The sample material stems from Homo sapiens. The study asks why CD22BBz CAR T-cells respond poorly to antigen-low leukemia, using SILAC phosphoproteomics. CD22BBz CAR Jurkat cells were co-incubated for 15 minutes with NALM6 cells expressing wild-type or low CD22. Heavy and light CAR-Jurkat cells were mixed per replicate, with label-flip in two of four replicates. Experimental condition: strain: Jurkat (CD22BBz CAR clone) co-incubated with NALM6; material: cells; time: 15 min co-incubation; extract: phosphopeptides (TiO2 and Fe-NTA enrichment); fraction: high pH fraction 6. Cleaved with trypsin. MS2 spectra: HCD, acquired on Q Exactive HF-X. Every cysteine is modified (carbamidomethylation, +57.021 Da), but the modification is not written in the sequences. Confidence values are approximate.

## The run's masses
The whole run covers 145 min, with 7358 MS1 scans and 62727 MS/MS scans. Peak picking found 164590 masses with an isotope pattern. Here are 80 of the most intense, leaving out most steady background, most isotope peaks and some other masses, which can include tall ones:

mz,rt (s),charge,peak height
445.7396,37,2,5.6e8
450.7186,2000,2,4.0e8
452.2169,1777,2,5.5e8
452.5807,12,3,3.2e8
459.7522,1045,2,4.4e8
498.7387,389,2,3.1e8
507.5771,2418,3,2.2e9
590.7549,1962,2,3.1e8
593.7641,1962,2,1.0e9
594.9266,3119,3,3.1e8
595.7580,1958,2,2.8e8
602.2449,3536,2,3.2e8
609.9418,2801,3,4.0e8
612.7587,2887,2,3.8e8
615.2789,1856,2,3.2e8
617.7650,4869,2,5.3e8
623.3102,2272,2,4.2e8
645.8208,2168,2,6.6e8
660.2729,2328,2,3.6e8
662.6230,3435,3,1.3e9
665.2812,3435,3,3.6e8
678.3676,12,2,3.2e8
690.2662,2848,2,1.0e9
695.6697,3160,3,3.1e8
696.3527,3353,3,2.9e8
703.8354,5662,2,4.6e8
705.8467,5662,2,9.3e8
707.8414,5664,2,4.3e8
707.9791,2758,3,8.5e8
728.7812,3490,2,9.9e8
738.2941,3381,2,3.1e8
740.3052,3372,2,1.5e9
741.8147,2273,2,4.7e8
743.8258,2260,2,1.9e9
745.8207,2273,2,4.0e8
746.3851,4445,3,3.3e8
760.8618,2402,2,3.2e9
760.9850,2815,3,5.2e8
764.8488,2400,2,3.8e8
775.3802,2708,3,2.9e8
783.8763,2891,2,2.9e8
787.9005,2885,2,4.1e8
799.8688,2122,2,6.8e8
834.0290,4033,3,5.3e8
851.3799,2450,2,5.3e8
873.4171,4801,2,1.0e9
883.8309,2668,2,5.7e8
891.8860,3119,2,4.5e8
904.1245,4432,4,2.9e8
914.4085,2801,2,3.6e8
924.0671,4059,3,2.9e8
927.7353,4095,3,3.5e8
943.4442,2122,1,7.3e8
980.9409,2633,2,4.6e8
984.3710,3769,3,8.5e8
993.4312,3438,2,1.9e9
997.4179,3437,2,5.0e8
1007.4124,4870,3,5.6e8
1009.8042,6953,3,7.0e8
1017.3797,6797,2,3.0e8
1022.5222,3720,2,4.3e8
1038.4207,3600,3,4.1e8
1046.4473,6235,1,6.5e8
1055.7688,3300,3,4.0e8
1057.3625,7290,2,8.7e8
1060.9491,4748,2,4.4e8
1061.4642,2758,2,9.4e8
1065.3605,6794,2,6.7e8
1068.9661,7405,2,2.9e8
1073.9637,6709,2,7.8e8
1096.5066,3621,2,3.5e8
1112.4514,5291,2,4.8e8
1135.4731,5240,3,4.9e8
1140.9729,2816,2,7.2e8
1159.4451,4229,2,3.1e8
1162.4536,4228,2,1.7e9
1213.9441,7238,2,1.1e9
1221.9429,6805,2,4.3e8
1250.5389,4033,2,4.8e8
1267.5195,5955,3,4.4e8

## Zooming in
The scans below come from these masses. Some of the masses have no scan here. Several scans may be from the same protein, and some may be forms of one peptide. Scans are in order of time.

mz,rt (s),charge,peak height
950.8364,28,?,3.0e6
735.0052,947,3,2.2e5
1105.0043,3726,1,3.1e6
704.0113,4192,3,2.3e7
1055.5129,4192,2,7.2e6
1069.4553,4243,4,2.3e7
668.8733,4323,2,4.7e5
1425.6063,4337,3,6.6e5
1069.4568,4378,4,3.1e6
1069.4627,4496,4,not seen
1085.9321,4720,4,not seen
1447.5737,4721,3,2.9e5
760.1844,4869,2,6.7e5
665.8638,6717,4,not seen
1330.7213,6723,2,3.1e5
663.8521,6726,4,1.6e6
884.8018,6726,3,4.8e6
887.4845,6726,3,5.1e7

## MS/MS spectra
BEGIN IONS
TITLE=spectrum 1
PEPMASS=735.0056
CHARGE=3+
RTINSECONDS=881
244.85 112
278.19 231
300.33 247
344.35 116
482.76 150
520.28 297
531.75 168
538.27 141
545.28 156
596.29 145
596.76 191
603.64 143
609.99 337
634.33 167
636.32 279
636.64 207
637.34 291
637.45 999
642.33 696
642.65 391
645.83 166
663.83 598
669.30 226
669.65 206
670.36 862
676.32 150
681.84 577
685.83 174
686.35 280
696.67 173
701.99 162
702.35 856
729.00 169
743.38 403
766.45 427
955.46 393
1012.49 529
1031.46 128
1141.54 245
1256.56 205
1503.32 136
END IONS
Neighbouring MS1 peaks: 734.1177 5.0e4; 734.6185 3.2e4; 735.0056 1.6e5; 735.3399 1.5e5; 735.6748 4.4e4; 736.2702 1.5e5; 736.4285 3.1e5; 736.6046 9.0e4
Peptide call: LR[Label:13C(6)]EDNK[Label:2H(4)]T[Phospho]DEGPDTPSYNR[Label:13C(6)] (confident)
From: Centrosomal protein of 170 kDa (CEP170, Q5SW79)
Peak annotations: 482.76 (b8-H3PO4++) | 520.28 (b4+) | 531.75 (b8++) | 545.28 (y4+) | 634.33 (b5+) | 642.33 (y5+) | 681.84 (b12-H3PO4++) | 702.35 (precursor-H3PO4+++) | 729.00 (precursor-H2O+++) | 743.38 (y6+) | 766.45 (b6+) | 955.46 (y8+) | 1012.49 (y9+) | 1141.54 (y10+) | 1256.56 (y11+)

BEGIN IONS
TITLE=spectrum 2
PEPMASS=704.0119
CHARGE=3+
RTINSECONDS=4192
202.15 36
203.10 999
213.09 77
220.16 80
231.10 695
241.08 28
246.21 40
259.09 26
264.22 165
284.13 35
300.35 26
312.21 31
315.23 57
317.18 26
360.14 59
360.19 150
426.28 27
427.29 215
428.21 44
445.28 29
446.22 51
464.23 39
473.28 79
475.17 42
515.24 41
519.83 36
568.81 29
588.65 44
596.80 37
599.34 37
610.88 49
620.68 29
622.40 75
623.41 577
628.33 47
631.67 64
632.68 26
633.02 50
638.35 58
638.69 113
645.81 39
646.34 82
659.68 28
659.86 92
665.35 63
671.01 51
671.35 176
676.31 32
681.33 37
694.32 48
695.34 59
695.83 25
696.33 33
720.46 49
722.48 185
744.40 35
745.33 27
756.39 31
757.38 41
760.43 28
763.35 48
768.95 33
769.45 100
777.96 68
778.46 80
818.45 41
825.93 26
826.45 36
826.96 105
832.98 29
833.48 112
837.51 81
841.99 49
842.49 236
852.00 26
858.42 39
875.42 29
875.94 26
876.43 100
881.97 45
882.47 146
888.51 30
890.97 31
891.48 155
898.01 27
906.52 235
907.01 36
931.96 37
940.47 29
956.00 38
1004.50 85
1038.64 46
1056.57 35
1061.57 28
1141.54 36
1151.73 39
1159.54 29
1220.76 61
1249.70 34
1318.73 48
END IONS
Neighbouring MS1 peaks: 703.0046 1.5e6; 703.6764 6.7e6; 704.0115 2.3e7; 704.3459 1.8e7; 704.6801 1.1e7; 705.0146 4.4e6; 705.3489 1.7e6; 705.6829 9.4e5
Peptide call: TEEDSK[Label:2H(4)]S[Phospho]IK[Label:2H(4)]S[Phospho]DVPVYLK[Label:2H(4)] (fairly confident)
From: Centrosomal protein of 170 kDa (CEP170, Q5SW79)
Peak annotations: 202.15 (internal SK[Label:2H(4)]-H2O) | 203.10 (a2+) | 213.09 (b2-H2O+) | 220.16 (internal SK[Label:2H(4)]) | 231.10 (b2+) | 241.08 (internal EE-H2O) | 246.21 (y2-H2O+) | 259.09 (internal EE) | 264.22 (y2+) | 312.21 (y5++) | 360.14 (b3+) | 360.19 (internal PVY) | 427.29 (y3+) | 464.23 (internal EDSK[Label:2H(4)]) | 473.28 (internal PVYL) | 475.17 (b4+) | 519.83 (y9-H3PO4++) | 568.81 (y9++) | 623.41 (y5+) | 659.86 (y11-H3PO4++) | 671.35 (precursor-H3PO4+++) | 676.31 (b6-H2O+) | 694.32 (b6+) | 722.48 (y6+) | 763.35 (b7-H3PO4+) | 769.45 (y13-H3PO4++) | 826.96 (y14-H3PO4++) | 837.51 (y7+) | 875.94 (y14++) | 876.43 (b8-H3PO4+) | 891.48 (y15-H3PO4++) | 906.52 (y8-H3PO4+) | 931.96 (y15-NH3++) | 940.47 (y15++) | 956.00 (y16-H3PO4++) | 1004.50 (y8+) | 1038.64 (y9-H3PO4+) | 1151.73 (y10-H3PO4+) | 1249.70 (y10+) | 1318.73 (y11-H3PO4+)

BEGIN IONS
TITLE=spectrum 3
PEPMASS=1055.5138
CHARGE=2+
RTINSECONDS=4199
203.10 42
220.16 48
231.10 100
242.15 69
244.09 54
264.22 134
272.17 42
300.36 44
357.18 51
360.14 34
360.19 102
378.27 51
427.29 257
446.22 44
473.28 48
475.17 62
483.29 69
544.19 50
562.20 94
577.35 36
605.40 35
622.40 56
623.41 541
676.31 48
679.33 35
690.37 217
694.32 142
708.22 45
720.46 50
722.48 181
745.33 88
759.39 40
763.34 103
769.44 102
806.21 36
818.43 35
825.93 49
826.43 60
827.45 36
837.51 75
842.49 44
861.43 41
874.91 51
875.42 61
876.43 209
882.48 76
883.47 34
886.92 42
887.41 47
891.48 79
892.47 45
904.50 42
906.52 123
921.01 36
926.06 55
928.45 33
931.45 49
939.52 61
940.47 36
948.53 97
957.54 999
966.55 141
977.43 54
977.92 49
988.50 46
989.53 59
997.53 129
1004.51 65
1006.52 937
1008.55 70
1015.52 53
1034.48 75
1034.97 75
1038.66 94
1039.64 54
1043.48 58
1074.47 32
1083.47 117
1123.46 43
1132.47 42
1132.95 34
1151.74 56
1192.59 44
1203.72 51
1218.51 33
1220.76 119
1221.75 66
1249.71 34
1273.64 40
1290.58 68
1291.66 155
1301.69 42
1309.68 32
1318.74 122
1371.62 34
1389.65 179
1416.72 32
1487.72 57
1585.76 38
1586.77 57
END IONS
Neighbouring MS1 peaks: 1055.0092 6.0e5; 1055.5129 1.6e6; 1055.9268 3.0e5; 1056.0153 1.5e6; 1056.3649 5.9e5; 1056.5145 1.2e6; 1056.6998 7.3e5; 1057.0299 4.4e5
The same neutral mass as scan 2, in a different charge state and at about the same time. The peaks in common include that scan's y2+, y3+, y5+, y6+, y7+, y8+, y10+ and y15++.
Peptide call: TEEDSK[Label:2H(4)]S[Phospho]IK[Label:2H(4)]S[Phospho]DVPVYLK[Label:2H(4)] (confident)
From: Centrosomal protein of 170 kDa (CEP170, Q5SW79)
Peak annotations: 203.10 (a2+) | 220.16 (internal SK[Label:2H(4)]) | 231.10 (b2+) | 264.22 (y2+) | 360.14 (b3+) | 360.19 (internal PVY) | 427.29 (y3+) | 473.28 (internal PVYL) | 475.17 (b4+) | 544.19 (b5-H2O+) | 562.20 (b5+) | 623.41 (y5+) | 676.31 (b6-H2O+) | 694.32 (b6+) | 722.48 (y6+) | 763.34 (b7-H3PO4+) | 769.44 (y13-H3PO4++) | 818.43 (y13++) | 837.51 (y7+) | 874.91 (b15-H3PO4++) | 875.42 (b15-H3PO4++ M+1) | 876.43 (b8-H3PO4+) | 891.48 (y15-H3PO4++) | 906.52 (y8-H3PO4+) | 931.45 (b16-H3PO4++) | 940.47 (y15++) | 1004.51 (y8+) | 1006.52 (precursor-H3PO4++) | 1008.55 (b9-H3PO4+) | 1151.74 (y10-H3PO4+) | 1249.71 (y10+) | 1290.58 (b11-H3PO4+) | 1318.74 (y11-H3PO4+) | 1389.65 (b12-H3PO4+) | 1416.72 (y11+) | 1585.76 (b14-H3PO4+) | 1586.77 (b14-H3PO4+ M+1)

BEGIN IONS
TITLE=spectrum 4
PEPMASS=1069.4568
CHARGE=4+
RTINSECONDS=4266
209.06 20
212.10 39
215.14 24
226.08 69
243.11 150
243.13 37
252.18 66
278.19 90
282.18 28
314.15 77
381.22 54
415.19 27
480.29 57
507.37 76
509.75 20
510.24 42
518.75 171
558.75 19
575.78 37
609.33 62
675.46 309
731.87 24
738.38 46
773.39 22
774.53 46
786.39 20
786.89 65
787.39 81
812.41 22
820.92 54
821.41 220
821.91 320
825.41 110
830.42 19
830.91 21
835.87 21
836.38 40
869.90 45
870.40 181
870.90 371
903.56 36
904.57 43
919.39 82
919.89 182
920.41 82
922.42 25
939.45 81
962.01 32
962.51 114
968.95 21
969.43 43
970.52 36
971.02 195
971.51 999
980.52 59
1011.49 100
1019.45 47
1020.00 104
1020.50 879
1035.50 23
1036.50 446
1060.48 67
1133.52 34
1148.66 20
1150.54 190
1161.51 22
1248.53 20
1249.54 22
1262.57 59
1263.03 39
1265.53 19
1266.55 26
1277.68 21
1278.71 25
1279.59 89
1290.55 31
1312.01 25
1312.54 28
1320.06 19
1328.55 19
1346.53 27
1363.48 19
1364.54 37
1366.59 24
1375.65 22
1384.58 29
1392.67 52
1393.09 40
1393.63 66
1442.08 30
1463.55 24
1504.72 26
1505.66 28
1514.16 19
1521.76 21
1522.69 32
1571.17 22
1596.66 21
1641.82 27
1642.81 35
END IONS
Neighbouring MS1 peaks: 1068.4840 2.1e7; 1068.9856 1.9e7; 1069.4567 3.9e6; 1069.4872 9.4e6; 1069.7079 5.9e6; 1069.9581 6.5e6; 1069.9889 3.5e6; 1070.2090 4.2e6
Peptide call: NQATSATSEK[Label:2H(4)]DNDDDQS[Phospho]DK[Label:2H(4)]GT[Phospho]YTIELENPNSEEVEAR[Label:13C(6)] (doubtful); or NQATSATSEK[Label:2H(4)]DNDDDQS[Phospho]DK[Label:2H(4)]GTYT[Phospho]IELENPNSEEVEAR[Label:13C(6)] (doubtful); or NQATS[Phospho]ATSEK[Label:2H(4)]DNDDDQSDK[Label:2H(4)]GT[Phospho]YTIELENPNSEEVEAR[Label:13C(6)] (doubtful); or NQATS[Phospho]ATSEK[Label:2H(4)]DNDDDQS[Phospho]DK[Label:2H(4)]GTYTIELENPNSEEVEAR[Label:13C(6)] (doubtful)
From: Centrosomal protein of 170 kDa (CEP170, Q5SW79), if the peptide is right
Peak annotations (first sequence): 226.08 (b2-NH3+) | 243.11 (b2+) | 252.18 (y2+) | 314.15 (b3+) | 381.22 (y3+) | 415.19 (b4+) | 480.29 (y4+) | 509.75 (y9-H2O++) | 510.24 (y9-NH3++) | 518.75 (y9++) | 575.78 (y10++) | 609.33 (y5+) | 738.38 (y6+) | 825.41 (y7+) | 922.42 (y8-NH3+) | 939.45 (y8+) | 1020.00 (y18-H3PO4++) | 1036.50 (y9+) | 1133.52 (y10-NH3+) | 1150.54 (y10+) | 1262.57 (y11-NH3+) | 1279.59 (y11+) | 1312.01 (b23-H2O++) | 1328.55 (b24-H3PO4++) | 1375.65 (y12-NH3+) | 1392.67 (y12+) | 1393.09 (b25-H3PO4++) | 1442.08 (b25++) | 1514.16 (b27-H3PO4++) | 1571.17 (b28-H3PO4++) | 1596.66 (b15+)

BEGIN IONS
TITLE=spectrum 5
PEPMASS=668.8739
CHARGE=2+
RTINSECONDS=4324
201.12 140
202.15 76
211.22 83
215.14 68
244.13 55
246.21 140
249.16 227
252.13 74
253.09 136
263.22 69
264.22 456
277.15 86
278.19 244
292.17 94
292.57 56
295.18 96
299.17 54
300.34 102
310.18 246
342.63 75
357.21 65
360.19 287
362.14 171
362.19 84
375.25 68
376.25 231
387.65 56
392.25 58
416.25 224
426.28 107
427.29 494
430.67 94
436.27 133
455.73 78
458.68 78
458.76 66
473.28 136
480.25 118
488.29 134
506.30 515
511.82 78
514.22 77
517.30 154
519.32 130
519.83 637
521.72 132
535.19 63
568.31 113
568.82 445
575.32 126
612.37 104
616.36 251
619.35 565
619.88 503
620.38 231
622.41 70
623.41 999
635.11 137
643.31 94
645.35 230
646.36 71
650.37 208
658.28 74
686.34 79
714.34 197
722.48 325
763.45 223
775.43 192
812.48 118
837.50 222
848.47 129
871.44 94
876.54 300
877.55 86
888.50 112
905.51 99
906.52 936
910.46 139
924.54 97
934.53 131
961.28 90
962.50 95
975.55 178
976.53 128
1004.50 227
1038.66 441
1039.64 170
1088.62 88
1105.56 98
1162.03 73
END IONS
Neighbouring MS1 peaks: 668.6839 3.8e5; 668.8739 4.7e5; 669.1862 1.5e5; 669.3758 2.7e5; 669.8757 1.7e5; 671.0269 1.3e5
Compared with scan 3, this peptide measures about 773.28 Da lighter. The peaks in common include that scan's y2+, y3+, y5+, y6+, y7+ and y8+.
Peptide call: SIK[Label:2H(4)]S[Phospho]DVPVYLK[Label:2H(4)] (confident)
From: Centrosomal protein of 170 kDa (CEP170, Q5SW79)
Peak annotations: 201.12 (b2+) | 246.21 (y2-H2O+) | 249.16 (internal YL-CO) | 264.22 (y2+) | 277.15 (internal YL) | 357.21 (b7-H3PO4++) | 360.19 (internal PVY) | 427.29 (y3+) | 455.73 (b8++) | 473.28 (internal PVYL) | 517.30 (b5-H3PO4+) | 519.83 (y9-H3PO4++) | 568.82 (y9++) | 616.36 (b6-H3PO4+) | 619.88 (precursor-H3PO4++) | 623.41 (y5+) | 714.34 (b6+) | 722.48 (y6+) | 812.48 (b8-H3PO4+) | 837.50 (y7+) | 906.52 (y8-H3PO4+) | 910.46 (b8+) | 975.55 (b9-H3PO4+) | 1004.50 (y8+)

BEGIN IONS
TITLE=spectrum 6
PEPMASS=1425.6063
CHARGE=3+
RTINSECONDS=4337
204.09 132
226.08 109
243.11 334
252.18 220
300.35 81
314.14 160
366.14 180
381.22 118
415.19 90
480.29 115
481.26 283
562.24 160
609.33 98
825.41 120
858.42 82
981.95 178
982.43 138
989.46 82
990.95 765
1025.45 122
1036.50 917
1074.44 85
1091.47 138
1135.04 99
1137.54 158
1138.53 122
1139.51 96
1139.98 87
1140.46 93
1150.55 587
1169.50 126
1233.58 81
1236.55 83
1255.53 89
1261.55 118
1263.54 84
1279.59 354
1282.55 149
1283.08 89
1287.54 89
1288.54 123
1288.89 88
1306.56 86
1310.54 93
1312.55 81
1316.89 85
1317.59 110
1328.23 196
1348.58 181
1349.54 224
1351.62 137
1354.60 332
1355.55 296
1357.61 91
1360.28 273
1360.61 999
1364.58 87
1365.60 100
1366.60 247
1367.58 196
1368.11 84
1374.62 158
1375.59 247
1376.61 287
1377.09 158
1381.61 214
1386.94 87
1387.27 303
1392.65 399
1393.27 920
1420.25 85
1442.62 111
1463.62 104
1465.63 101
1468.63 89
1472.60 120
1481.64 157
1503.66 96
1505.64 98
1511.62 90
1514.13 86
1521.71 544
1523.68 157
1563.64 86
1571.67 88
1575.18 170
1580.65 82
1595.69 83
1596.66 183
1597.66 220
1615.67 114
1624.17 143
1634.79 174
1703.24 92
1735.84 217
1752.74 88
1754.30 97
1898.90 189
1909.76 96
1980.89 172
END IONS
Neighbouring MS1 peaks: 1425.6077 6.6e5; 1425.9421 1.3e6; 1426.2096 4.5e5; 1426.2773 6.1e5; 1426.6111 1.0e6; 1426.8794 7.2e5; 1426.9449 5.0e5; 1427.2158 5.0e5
Peptide call: NQATSATSEK[Label:2H(4)]DNDDDQS[Phospho]DK[Label:2H(4)]GT[Phospho]YTIELENPNSEEVEAR[Label:13C(6)] (leaning); or NQATSATSEK[Label:2H(4)]DNDDDQS[Phospho]DK[Label:2H(4)]GTY[Phospho]TIELENPNSEEVEAR[Label:13C(6)] (doubtful)
From: Centrosomal protein of 170 kDa (CEP170, Q5SW79)
Peak annotations (first sequence): 226.08 (b2-NH3+) | 243.11 (b2+) | 252.18 (y2+) | 314.14 (b3+) | 381.22 (y3+) | 415.19 (b4+) | 480.29 (y4+) | 609.33 (y5+) | 825.41 (y7+) | 1036.50 (y9+) | 1135.04 (y19++) | 1137.54 (b11+) | 1139.98 (b21-H3PO4++) | 1150.55 (y10+) | 1233.58 (b12-H2O+) | 1279.59 (y11+) | 1348.58 (b13-H2O+) | 1366.60 (b13+) | 1392.65 (y12+) | 1463.62 (b14-H2O+) | 1481.64 (b14+) | 1514.13 (b27-H3PO4++) | 1521.71 (y13+) | 1596.66 (b15+) | 1597.66 (b15+ M+1) | 1634.79 (y14+) | 1735.84 (y15+) | 1898.90 (y16+)

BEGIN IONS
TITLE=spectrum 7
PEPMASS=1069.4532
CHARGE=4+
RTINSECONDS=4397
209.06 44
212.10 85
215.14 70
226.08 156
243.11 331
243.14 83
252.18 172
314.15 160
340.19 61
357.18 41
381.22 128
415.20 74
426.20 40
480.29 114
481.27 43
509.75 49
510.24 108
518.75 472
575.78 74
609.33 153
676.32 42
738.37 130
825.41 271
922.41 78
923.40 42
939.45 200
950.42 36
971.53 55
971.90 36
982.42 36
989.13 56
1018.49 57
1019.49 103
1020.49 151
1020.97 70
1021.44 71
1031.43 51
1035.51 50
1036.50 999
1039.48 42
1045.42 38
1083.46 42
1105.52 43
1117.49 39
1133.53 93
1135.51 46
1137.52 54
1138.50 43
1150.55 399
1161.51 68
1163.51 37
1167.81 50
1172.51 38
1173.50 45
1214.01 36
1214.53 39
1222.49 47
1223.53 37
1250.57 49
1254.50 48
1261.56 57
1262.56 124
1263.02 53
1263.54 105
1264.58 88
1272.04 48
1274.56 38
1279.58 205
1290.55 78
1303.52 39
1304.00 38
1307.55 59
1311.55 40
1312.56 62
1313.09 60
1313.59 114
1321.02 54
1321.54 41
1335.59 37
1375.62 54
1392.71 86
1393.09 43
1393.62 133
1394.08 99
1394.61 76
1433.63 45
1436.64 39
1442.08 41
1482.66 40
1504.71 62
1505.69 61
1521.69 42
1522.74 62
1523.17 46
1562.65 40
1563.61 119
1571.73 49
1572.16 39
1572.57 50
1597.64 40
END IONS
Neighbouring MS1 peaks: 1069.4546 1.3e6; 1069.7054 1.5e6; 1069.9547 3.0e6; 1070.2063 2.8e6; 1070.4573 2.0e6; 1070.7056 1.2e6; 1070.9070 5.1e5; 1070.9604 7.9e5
Peptide call: NQATS[Phospho]ATSEK[Label:2H(4)]DNDDDQS[Phospho]DK[Label:2H(4)]GTYTIELENPNSEEVEAR[Label:13C(6)] (doubtful); or NQATSATS[Phospho]EK[Label:2H(4)]DNDDDQS[Phospho]DK[Label:2H(4)]GTYTIELENPNSEEVEAR[Label:13C(6)] (doubtful); or NQATS[Phospho]ATS[Phospho]EK[Label:2H(4)]DNDDDQSDK[Label:2H(4)]GTYTIELENPNSEEVEAR[Label:13C(6)] (doubtful); or NQATS[Phospho]ATSEK[Label:2H(4)]DNDDDQSDK[Label:2H(4)]GT[Phospho]YTIELENPNSEEVEAR[Label:13C(6)] (doubtful)
From: Centrosomal protein of 170 kDa (CEP170, Q5SW79), if the peptide is right
Peak annotations (first sequence): 212.10 (internal NP) | 215.14 (internal TI) | 226.08 (b2-NH3+) | 243.11 (b2+) | 243.14 (internal IE) | 252.18 (y2+) | 314.15 (b3+) | 357.18 (internal LEN) | 381.22 (y3+) | 415.20 (b4+) | 480.29 (y4+) | 509.75 (y9-H2O++) | 510.24 (y9-NH3++) | 518.75 (y9++) | 575.78 (y10++) | 609.33 (y5+) | 738.37 (y6+) | 825.41 (y7+) | 939.45 (y8+) | 1018.49 (y9-H2O+) | 1020.49 (y18-NH3++) | 1036.50 (y9+) | 1133.53 (y10-NH3+) | 1150.55 (y10+) | 1262.56 (y11-NH3+) | 1279.58 (y11+) | 1321.02 (b23++) | 1393.09 (b25-H3PO4++) | 1442.08 (b25++)

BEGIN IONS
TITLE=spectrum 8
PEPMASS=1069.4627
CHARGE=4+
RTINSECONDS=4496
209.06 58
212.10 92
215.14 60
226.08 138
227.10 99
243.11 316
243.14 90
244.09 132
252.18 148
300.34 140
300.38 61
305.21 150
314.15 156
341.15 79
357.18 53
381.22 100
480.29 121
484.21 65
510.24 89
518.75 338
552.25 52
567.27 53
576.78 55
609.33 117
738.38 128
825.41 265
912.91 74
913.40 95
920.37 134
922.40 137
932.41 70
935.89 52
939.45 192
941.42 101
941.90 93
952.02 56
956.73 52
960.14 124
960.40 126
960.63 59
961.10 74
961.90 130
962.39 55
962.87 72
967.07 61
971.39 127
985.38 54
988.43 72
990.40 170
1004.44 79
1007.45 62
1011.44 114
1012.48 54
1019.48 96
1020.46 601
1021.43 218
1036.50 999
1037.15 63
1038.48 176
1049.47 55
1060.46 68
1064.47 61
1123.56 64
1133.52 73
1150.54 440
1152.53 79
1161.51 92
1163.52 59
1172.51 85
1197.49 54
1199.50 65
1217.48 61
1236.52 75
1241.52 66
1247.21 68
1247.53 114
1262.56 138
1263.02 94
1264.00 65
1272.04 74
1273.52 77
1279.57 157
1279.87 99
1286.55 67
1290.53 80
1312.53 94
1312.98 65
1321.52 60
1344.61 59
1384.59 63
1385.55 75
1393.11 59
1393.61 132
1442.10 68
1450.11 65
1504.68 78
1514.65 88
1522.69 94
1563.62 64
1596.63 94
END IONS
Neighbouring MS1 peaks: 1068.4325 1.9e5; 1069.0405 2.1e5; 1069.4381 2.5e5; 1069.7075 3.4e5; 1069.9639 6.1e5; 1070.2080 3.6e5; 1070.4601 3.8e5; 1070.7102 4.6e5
Peptide call: NQATS[Phospho]ATS[Phospho]EK[Label:2H(4)]DNDDDQSDK[Label:2H(4)]GTYTIELENPNSEEVEAR[Label:13C(6)] (doubtful); or NQATS[Phospho]ATSEK[Label:2H(4)]DNDDDQS[Phospho]DK[Label:2H(4)]GTYTIELENPNSEEVEAR[Label:13C(6)] (doubtful); or NQATSATS[Phospho]EK[Label:2H(4)]DNDDDQS[Phospho]DK[Label:2H(4)]GTYTIELENPNSEEVEAR[Label:13C(6)] (doubtful); or NQATS[Phospho]AT[Phospho]SEK[Label:2H(4)]DNDDDQSDK[Label:2H(4)]GTYTIELENPNSEEVEAR[Label:13C(6)] (doubtful)
From: Centrosomal protein of 170 kDa (CEP170, Q5SW79), if the peptide is right
Peak annotations (first sequence): 226.08 (b2-NH3+) | 243.11 (b2+) | 252.18 (y2+) | 314.15 (b3+) | 341.15 (internal ENP) | 381.22 (y3+) | 480.29 (y4+) | 510.24 (y9-NH3++) | 518.75 (y9++) | 567.27 (y10-NH3++) | 609.33 (y5+) | 738.38 (y6+) | 825.41 (y7+) | 939.45 (y8+) | 1019.48 (y9-NH3+) | 1036.50 (y9+) | 1133.52 (y10-NH3+) | 1150.54 (y10+) | 1199.50 (b11-H3PO4+) | 1262.56 (y11-NH3+)

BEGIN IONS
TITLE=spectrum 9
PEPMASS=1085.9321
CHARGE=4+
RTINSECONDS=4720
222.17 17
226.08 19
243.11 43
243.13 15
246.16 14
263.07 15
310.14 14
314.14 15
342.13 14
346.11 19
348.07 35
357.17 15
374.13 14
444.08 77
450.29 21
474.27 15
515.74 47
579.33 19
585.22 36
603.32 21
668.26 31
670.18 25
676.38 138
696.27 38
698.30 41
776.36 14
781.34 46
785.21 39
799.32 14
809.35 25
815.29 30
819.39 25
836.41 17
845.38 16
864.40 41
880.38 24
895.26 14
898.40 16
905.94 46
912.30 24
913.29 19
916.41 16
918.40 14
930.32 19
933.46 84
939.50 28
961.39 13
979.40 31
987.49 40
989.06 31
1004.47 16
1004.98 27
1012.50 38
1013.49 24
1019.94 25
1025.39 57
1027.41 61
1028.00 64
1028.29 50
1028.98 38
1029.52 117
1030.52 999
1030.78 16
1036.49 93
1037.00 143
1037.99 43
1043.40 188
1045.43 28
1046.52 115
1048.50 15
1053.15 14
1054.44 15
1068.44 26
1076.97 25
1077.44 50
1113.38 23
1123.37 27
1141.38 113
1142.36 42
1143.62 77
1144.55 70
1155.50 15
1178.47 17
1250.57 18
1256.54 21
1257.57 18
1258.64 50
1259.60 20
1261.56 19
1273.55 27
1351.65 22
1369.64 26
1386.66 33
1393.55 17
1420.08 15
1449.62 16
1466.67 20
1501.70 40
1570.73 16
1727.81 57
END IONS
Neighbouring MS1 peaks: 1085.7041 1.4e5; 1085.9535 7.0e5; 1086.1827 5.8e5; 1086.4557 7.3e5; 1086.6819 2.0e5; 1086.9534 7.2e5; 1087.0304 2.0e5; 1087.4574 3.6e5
Peptide call: not identified

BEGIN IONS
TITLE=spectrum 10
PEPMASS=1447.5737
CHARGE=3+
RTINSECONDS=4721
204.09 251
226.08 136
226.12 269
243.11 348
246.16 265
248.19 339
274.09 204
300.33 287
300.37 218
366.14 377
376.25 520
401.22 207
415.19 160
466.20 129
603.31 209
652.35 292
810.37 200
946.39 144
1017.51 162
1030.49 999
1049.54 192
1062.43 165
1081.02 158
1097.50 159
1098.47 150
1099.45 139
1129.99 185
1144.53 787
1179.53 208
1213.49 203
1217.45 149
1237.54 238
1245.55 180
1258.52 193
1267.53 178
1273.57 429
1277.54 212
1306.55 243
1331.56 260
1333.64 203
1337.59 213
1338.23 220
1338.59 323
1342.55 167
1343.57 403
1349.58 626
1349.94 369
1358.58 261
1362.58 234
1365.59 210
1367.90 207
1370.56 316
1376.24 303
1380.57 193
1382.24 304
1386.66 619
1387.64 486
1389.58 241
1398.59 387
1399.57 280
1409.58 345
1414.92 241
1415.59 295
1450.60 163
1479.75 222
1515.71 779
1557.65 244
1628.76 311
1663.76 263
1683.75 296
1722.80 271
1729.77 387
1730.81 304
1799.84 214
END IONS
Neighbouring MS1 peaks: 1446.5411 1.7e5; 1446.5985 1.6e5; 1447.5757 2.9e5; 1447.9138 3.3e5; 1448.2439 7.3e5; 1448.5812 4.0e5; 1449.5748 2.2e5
Peptide call: NQATS[Phospho]ATSEKDNDDDQS[Phospho]DKGT[Phospho]YTIELENPNSEEVEAR (doubtful); or NQATSATS[Phospho]EKDNDDDQS[Phospho]DKGT[Phospho]YTIELENPNSEEVEAR (doubtful); or NQATS[Phospho]ATS[Phospho]EKDNDDDQSDKGT[Phospho]YTIELENPNSEEVEAR (doubtful); or NQATSAT[Phospho]SEKDNDDDQS[Phospho]DKGT[Phospho]YTIELENPNSEEVEAR (doubtful)
From: Centrosomal protein of 170 kDa (CEP170, Q5SW79), if the peptide is right
Peak annotations (first sequence): 226.08 (b2-NH3+) | 243.11 (b2+) | 246.16 (y2+) | 415.19 (b4+) | 603.31 (y5+) | 1030.49 (y9+) | 1081.02 (y19-H3PO4++) | 1129.99 (y19++) | 1144.53 (y10+) | 1213.49 (b11+) | 1273.57 (y11+) | 1343.57 (y23-H3PO4++) | 1386.66 (y12+) | 1414.92 (precursor-H3PO4+++) | 1515.71 (y13+) | 1628.76 (y14+)

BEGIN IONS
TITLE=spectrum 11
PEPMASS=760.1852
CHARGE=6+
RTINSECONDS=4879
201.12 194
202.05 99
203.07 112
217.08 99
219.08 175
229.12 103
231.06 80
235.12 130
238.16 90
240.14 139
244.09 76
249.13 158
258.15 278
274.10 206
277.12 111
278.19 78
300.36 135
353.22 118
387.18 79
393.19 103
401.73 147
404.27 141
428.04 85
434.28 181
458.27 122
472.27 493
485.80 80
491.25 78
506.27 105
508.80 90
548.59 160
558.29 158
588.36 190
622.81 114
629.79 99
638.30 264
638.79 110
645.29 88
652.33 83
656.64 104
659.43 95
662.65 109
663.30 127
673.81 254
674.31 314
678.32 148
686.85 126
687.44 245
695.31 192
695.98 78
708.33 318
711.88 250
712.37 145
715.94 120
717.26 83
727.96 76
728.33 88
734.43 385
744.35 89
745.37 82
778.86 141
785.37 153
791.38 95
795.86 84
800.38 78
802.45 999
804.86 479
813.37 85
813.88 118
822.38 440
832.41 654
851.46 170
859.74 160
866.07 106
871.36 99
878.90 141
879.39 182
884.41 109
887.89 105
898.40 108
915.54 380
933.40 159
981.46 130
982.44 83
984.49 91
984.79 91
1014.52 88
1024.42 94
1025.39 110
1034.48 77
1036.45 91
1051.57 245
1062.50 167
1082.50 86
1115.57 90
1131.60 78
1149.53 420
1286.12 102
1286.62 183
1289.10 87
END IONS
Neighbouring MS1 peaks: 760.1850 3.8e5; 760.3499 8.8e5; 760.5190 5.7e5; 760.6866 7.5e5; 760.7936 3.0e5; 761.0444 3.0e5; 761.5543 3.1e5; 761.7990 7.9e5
Peptide call: IR[Label:13C(6)]QPSVDLTDDDQTSSVPHSAISDIMSS[Phospho]DQETYSCK[Label:2H(4)]PHGR[Label:13C(6)] (fairly confident); or IR[Label:13C(6)]QPSVDLTDDDQTSSVPHSAISDIMS[Phospho]SDQETYSCK[Label:2H(4)]PHGR[Label:13C(6)] (doubtful)
From: Centrosomal protein of 170 kDa (CEP170, Q5SW79)
Peak annotations (first sequence): 238.16 (y2+) | 393.19 (internal PHSA) | 401.73 (b7++) | 404.27 (b3+) | 458.27 (b8++) | 472.27 (y4+) | 508.80 (b9++) | 558.29 (y9++) | 588.36 (b5+) | 622.81 (y10++) | 678.32 (y11-NH3++) | 686.85 (y11++) | 687.44 (b6+) | 744.35 (y12++) | 745.37 (b13++) | 778.86 (y13-H3PO4++) | 802.45 (b7+) | 822.38 (y14-H3PO4++) | 851.46 (y7+) | 871.36 (y14++) | 887.89 (y15-H3PO4++) | 898.40 (y23+++) | 915.54 (b8+) | 1014.52 (y8+) | 1115.57 (y9+) | 1131.60 (b10+) | 1286.12 (b24++) | 1286.62 (b24++ M+1)

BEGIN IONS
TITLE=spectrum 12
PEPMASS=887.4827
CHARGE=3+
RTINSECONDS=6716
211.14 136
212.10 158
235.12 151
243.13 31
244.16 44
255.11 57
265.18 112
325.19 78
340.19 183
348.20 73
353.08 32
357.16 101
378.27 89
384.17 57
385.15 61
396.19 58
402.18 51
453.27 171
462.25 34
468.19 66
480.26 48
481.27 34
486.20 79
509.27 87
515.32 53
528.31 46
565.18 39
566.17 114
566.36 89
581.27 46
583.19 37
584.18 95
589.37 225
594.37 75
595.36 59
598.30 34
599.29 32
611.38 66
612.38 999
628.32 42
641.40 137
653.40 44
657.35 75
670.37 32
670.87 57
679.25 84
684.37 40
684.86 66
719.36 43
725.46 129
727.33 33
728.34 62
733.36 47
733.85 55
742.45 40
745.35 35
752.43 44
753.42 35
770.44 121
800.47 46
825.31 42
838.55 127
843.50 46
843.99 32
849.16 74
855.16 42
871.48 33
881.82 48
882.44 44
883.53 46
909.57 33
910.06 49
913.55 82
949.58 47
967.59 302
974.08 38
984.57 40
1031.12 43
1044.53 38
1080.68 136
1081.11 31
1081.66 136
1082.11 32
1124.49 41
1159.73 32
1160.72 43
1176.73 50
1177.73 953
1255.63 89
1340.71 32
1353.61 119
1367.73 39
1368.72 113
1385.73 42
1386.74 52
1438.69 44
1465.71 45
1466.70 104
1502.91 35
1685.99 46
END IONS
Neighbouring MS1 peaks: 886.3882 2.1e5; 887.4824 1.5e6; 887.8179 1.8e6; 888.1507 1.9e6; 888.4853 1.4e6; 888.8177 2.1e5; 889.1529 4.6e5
Peptide call: QGS[Phospho]FTIEK[Label:2H(4)]PSPNIPIELIPHINK[Label:2H(4)] (fairly confident)
From: Centrosomal protein of 170 kDa (CEP170, Q5SW79)
Peak annotations: 211.14 (internal IP) | 212.10 (internal PN) | 235.12 (internal PH) | 243.13 (internal IE) | 255.11 (b3-H3PO4+) | 265.18 (y2+) | 325.19 (internal PNI) | 340.19 (internal PIE) | 348.20 (internal IPH) | 353.08 (b3+) | 378.27 (y3+) | 396.19 (internal PSPN) | 402.18 (b4-H3PO4+) | 453.27 (internal IPIE) | 462.25 (internal PHIN) | 509.27 (internal PSPNI) | 515.32 (y4+) | 566.36 (internal PIELI) | 583.19 (b5-H2O+) | 584.18 (b5-NH3+) | 589.37 (y10++) | 612.38 (y5+) | 725.46 (y6+) | 733.36 (b13-H2O++) | 733.85 (b13-NH3++) | 742.45 (y13-H2O++) | 745.35 (b7-H3PO4+) | 825.31 (b7-H2O+) | 838.55 (y7+) | 843.50 (y15++) | 909.57 (y16++) | 949.58 (y8-H2O+) | 967.59 (y8+) | 974.08 (y17++) | 1080.68 (y9+) | 1177.73 (y10+) | 1353.61 (b12-NH3+) | 1385.73 (b13-H3PO4+) | 1386.74 (b13-H3PO4+ M+1) | 1465.71 (b13-H2O+) | 1466.70 (b13-NH3+) | 1685.99 (y15+)

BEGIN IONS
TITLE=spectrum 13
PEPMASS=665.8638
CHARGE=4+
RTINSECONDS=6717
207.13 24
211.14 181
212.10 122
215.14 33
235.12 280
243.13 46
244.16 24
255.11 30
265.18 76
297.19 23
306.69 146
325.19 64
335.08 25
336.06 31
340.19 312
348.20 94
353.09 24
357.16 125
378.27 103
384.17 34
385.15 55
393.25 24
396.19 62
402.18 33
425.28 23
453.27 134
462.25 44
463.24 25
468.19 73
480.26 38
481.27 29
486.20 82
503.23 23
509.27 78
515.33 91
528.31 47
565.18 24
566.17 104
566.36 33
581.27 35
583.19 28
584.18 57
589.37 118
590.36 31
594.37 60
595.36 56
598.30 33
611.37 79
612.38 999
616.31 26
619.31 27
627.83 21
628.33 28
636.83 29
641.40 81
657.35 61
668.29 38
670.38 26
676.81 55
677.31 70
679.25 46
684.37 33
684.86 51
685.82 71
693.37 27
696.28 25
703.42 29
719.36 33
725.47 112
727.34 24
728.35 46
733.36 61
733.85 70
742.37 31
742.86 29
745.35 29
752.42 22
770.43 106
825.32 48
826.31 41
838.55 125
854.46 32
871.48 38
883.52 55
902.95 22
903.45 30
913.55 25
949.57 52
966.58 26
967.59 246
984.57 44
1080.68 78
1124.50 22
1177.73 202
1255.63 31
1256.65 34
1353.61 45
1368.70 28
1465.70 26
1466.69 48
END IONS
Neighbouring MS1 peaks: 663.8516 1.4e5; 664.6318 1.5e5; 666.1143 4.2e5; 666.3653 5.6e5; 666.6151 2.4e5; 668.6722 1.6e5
Same neutral mass as scan 12, at another charge and at about the same time. The peaks in common include that scan's y4+, y5+, y6+, y7+, y8+, y9+, y10+ and y10++.
Peptide call: QGS[Phospho]FTIEK[Label:2H(4)]PSPNIPIELIPHINK[Label:2H(4)] (confident)
From: Centrosomal protein of 170 kDa (CEP170, Q5SW79)
Peak annotations: 207.13 (internal PH-CO) | 211.14 (internal IP) | 212.10 (internal PN) | 215.14 (internal TI) | 235.12 (internal PH) | 243.13 (internal IE) | 255.11 (b3-H3PO4+) | 265.18 (y2+) | 306.69 (y5++) | 325.19 (internal PNI) | 335.08 (b3-H2O+) | 336.06 (b3-NH3+) | 340.19 (internal PIE) | 348.20 (internal IPH) | 353.09 (b3+) | 378.27 (y3+) | 393.25 (y10+++) | 396.19 (internal PSPN) | 402.18 (b4-H3PO4+) | 453.27 (internal IPIE) | 462.25 (internal PHIN) | 503.23 (b5-H3PO4+) | 509.27 (internal PSPNI) | 515.33 (y4+) | 566.36 (internal PIELI) | 583.19 (b5-H2O+) | 584.18 (b5-NH3+) | 589.37 (y10++) | 612.38 (y5+) | 616.31 (b6-H3PO4+) | 636.83 (b12-H3PO4++) | 676.81 (b12-H2O++) | 677.31 (b12-NH3++) | 685.82 (b12++) | 693.37 (b13-H3PO4++) | 696.28 (b6-H2O+) | 725.47 (y6+) | 733.36 (b13-H2O++) | 733.85 (b13-NH3++) | 745.35 (b7-H3PO4+) | 825.32 (b7-H2O+) | 826.31 (b7-NH3+) | 838.55 (y7+) | 902.95 (b16-H2O++) | 903.45 (b16-NH3++) | 949.57 (y8-H2O+) | 967.59 (y8+) | 1080.68 (y9+) | 1177.73 (y10+) | 1353.61 (b12-NH3+) | 1465.70 (b13-H2O+) | 1466.69 (b13-NH3+)

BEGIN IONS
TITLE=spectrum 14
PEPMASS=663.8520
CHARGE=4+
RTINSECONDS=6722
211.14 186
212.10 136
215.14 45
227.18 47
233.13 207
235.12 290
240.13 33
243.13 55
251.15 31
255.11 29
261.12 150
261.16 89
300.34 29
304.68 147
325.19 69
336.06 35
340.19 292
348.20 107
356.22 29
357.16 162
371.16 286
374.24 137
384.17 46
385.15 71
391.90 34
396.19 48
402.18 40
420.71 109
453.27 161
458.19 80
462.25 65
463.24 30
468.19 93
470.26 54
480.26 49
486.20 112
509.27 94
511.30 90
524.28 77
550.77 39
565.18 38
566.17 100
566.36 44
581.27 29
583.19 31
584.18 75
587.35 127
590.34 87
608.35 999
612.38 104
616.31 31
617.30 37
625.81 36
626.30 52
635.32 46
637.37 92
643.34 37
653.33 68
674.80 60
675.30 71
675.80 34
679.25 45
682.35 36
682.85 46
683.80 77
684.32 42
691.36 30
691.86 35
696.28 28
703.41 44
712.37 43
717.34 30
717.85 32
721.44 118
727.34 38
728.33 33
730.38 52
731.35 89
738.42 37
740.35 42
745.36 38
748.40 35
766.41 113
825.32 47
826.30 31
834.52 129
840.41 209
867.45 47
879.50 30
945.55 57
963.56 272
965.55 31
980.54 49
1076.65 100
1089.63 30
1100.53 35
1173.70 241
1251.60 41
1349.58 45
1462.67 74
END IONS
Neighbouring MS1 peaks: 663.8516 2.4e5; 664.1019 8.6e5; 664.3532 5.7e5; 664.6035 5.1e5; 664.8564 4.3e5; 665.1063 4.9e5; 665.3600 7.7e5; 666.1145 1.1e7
Peptide call: QGS[Phospho]FTIEKPSPNIPIELIPHINK (fairly confident)
From: Centrosomal protein of 170 kDa (CEP170, Q5SW79)
Peak annotations: 255.11 (b3-H3PO4+) | 261.16 (y2+) | 304.68 (y5++) | 325.19 (internal PNI) | 336.06 (b3-NH3+) | 340.19 (internal PIE) | 348.20 (internal IPH) | 374.24 (y3+) | 391.90 (y10+++) | 396.19 (internal PSPN) | 402.18 (b4-H3PO4+) | 453.27 (internal IPIE) | 462.25 (internal PHIN) | 509.27 (internal PSPNI) | 511.30 (y4+) | 566.36 (internal PIELI) | 583.19 (b5-H2O+) | 584.18 (b5-NH3+) | 587.35 (y10++) | 608.35 (y5+) | 616.31 (b6-H3PO4+) | 674.80 (b12-H2O++) | 675.30 (b12-H2O++ M+1) | 683.80 (b12++) | 691.36 (b13-H3PO4++) | 691.86 (b13-H3PO4++ M+1) | 696.28 (b6-H2O+) | 721.44 (y6+) | 731.35 (b13-H2O++) | 740.35 (b13++) | 745.36 (b7-H3PO4+) | 825.32 (b7-H2O+) | 826.30 (b7-NH3+) | 834.52 (y7+) | 945.55 (y8-H2O+) | 963.56 (y8+) | 1076.65 (y9+) | 1173.70 (y10+) | 1349.58 (b12-NH3+) | 1462.67 (b13-NH3+)

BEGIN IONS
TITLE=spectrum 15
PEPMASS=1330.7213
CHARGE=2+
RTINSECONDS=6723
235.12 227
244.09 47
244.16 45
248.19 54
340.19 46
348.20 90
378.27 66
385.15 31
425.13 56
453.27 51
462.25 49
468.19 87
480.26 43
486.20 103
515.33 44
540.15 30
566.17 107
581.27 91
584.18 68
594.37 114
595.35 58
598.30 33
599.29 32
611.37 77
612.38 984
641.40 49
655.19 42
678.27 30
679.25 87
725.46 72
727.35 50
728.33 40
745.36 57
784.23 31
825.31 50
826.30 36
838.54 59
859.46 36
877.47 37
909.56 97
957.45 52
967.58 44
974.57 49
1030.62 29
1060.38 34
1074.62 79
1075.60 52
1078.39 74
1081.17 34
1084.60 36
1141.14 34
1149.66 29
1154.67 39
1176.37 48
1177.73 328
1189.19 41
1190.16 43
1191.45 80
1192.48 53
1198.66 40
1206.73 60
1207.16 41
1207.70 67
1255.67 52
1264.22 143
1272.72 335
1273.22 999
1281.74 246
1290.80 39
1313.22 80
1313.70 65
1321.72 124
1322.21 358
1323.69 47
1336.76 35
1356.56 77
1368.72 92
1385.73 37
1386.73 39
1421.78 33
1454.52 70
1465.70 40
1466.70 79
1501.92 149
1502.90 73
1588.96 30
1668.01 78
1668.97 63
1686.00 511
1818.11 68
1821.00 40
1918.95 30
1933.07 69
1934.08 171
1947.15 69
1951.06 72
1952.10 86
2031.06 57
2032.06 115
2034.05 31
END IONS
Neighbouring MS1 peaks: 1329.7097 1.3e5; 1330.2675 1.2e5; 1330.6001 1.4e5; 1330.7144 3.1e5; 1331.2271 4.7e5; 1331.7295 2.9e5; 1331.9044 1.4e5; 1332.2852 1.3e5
Same neutral mass as scan 12, at another charge and at about the same time. Shared peaks include that scan's y4+, y5+, y6+, y7+, y8+, y10+, y15+ and y16++.
Peptide call: QGS[Phospho]FTIEK[Label:2H(4)]PSPNIPIELIPHINK[Label:2H(4)] (fairly confident); or QGSFT[Phospho]IEK[Label:2H(4)]PSPNIPIELIPHINK[Label:2H(4)] (doubtful)
From: Centrosomal protein of 170 kDa (CEP170, Q5SW79)
Peak annotations (first sequence): 235.12 (internal PH) | 340.19 (internal PIE) | 348.20 (internal IPH) | 378.27 (y3+) | 453.27 (internal IPIE) | 462.25 (internal PHIN) | 515.33 (y4+) | 584.18 (b5-NH3+) | 595.35 (y5-NH3+) | 612.38 (y5+) | 725.46 (y6+) | 745.36 (b7-H3PO4+) | 825.31 (b7-H2O+) | 826.30 (b7-NH3+) | 838.54 (y7+) | 877.47 (b8-H3PO4+) | 909.56 (y16++) | 957.45 (b8-H2O+) | 967.58 (y8+) | 1030.62 (y18++) | 1149.66 (b21-H3PO4++) | 1154.67 (y20++) | 1177.73 (y10+) | 1189.19 (y21-H3PO4++) | 1255.67 (b22++) | 1281.74 (precursor-H3PO4++) | 1290.80 (y11+) | 1321.72 (precursor-H2O++) | 1322.21 (precursor-NH3++) | 1385.73 (b13-H3PO4+) | 1386.73 (b13-H3PO4+ M+1) | 1465.70 (b13-H2O+) | 1466.70 (b13-NH3+) | 1501.92 (y13+) | 1588.96 (y14+) | 1668.01 (y15-H2O+) | 1668.97 (y15-NH3+) | 1686.00 (y15+) | 1818.11 (y16+) | 1918.95 (b17-NH3+) | 1947.15 (y17+) | 1951.06 (b18-H3PO4+) | 2031.06 (b18-H2O+) | 2032.06 (b18-NH3+)

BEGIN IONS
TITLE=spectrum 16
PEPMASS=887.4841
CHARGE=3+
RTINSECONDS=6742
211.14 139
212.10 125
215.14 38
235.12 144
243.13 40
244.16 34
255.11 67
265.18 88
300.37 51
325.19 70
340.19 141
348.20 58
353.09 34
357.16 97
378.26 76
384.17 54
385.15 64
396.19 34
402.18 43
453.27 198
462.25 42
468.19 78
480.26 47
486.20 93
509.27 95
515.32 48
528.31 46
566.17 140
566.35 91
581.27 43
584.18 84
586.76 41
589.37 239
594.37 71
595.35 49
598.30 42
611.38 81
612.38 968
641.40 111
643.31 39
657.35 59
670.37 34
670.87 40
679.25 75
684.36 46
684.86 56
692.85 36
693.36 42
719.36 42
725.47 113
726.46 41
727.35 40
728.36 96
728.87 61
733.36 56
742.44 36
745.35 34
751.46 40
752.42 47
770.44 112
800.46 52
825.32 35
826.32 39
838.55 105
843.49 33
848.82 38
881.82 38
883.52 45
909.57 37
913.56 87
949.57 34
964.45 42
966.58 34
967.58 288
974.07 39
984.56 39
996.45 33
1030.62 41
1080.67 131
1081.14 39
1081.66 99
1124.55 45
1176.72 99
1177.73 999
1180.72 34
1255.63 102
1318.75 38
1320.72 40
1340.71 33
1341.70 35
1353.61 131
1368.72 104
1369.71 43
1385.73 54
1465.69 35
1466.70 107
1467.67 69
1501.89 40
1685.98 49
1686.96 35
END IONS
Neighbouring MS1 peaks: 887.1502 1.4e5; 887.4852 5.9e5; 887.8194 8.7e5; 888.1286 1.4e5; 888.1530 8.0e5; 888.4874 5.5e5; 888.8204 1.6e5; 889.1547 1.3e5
Same neutral mass as scan 15, at another charge and at about the same time. Recurring here: scan 15's y5+, y6+, y7+, y8+, y10+, y15+, y16++ and y18++.
Peptide call: QGS[Phospho]FTIEK[Label:2H(4)]PSPNIPIELIPHINK[Label:2H(4)] (confident)
From: Centrosomal protein of 170 kDa (CEP170, Q5SW79)
Peak annotations: 211.14 (internal IP) | 212.10 (internal PN) | 215.14 (internal TI) | 235.12 (internal PH) | 243.13 (internal IE) | 255.11 (b3-H3PO4+) | 265.18 (y2+) | 325.19 (internal PNI) | 340.19 (internal PIE) | 348.20 (internal IPH) | 353.09 (b3+) | 378.26 (y3+) | 396.19 (internal PSPN) | 402.18 (b4-H3PO4+) | 453.27 (internal IPIE) | 462.25 (internal PHIN) | 509.27 (internal PSPNI) | 515.32 (y4+) | 566.35 (internal PIELI) | 584.18 (b5-NH3+) | 589.37 (y10++) | 595.35 (y5-NH3+) | 612.38 (y5+) | 693.36 (b13-H3PO4++) | 725.47 (y6+) | 733.36 (b13-H2O++) | 745.35 (b7-H3PO4+) | 751.46 (y13++) | 825.32 (b7-H2O+) | 838.55 (y7+) | 843.49 (y15++) | 881.82 (precursor-NH3+++) | 909.57 (y16++) | 949.57 (y8-H2O+) | 967.58 (y8+) | 974.07 (y17++) | 1030.62 (y18++) | 1080.67 (y9+) | 1081.14 (y19++) | 1177.73 (y10+) | 1353.61 (b12-NH3+) | 1385.73 (b13-H3PO4+) | 1465.69 (b13-H2O+) | 1466.70 (b13-NH3+) | 1501.89 (y13+) | 1685.98 (y15+)

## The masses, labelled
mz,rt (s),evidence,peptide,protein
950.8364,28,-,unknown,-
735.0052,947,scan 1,LR[Label:13C(6)]EDNK[Label:2H(4)]T[Phospho]DEGPDTPSYNR[Label:13C(6)],CEP170
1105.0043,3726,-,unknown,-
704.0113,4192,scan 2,TEEDSK[Label:2H(4)]S[Phospho]IK[Label:2H(4)]S[Phospho]DVPVYLK[Label:2H(4)],CEP170
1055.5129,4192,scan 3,TEEDSK[Label:2H(4)]S[Phospho]IK[Label:2H(4)]S[Phospho]DVPVYLK[Label:2H(4)],CEP170
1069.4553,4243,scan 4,NQATSATSEK[Label:2H(4)]DNDDDQS[Phospho]DK[Label:2H(4)]GT[Phospho]YTIELENPNSEEVEAR[Label:13C(6)] (only a guess),"CEP170, if the peptide is right"
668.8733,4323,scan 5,SIK[Label:2H(4)]S[Phospho]DVPVYLK[Label:2H(4)],CEP170
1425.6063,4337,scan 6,NQATSATSEK[Label:2H(4)]DNDDDQS[Phospho]DK[Label:2H(4)]GT[Phospho]YTIELENPNSEEVEAR[Label:13C(6)] (site uncertain),CEP170
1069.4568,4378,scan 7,NQATS[Phospho]ATSEK[Label:2H(4)]DNDDDQS[Phospho]DK[Label:2H(4)]GTYTIELENPNSEEVEAR[Label:13C(6)] (only a guess),"CEP170, if the peptide is right"
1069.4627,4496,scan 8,NQATS[Phospho]ATS[Phospho]EK[Label:2H(4)]DNDDDQSDK[Label:2H(4)]GTYTIELENPNSEEVEAR[Label:13C(6)] (only a guess),"CEP170, if the peptide is right"
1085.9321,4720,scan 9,unknown,-
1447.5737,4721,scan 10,NQATS[Phospho]ATSEKDNDDDQS[Phospho]DKGT[Phospho]YTIELENPNSEEVEAR (only a guess),"CEP170, if the peptide is right"
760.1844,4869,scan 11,IR[Label:13C(6)]QPSVDLTDDDQTSSVPHSAISDIMSS[Phospho]DQETYSCK[Label:2H(4)]PHGR[Label:13C(6)] (site uncertain),CEP170
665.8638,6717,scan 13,QGS[Phospho]FTIEK[Label:2H(4)]PSPNIPIELIPHINK[Label:2H(4)],CEP170
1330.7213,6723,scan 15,QGS[Phospho]FTIEK[Label:2H(4)]PSPNIPIELIPHINK[Label:2H(4)] (site uncertain),CEP170
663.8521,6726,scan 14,QGS[Phospho]FTIEKPSPNIPIELIPHINK,CEP170
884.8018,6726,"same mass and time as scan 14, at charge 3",QGS[Phospho]FTIEKPSPNIPIELIPHINK,CEP170
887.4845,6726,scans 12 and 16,QGS[Phospho]FTIEK[Label:2H(4)]PSPNIPIELIPHINK[Label:2H(4)],CEP170

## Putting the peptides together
- Scans 1, 2, 3, 5, 6, 11, 12, 13, 14, 15 and 16: 6 peptides of Centrosomal protein of 170 kDa (CEP170, Q5SW79). These scans cover residues 350-366, 481-517, 836-858, 908-925 and 1015-1054 of its 1584 residues. Scans 4, 7, 8 and 10 may belong here too.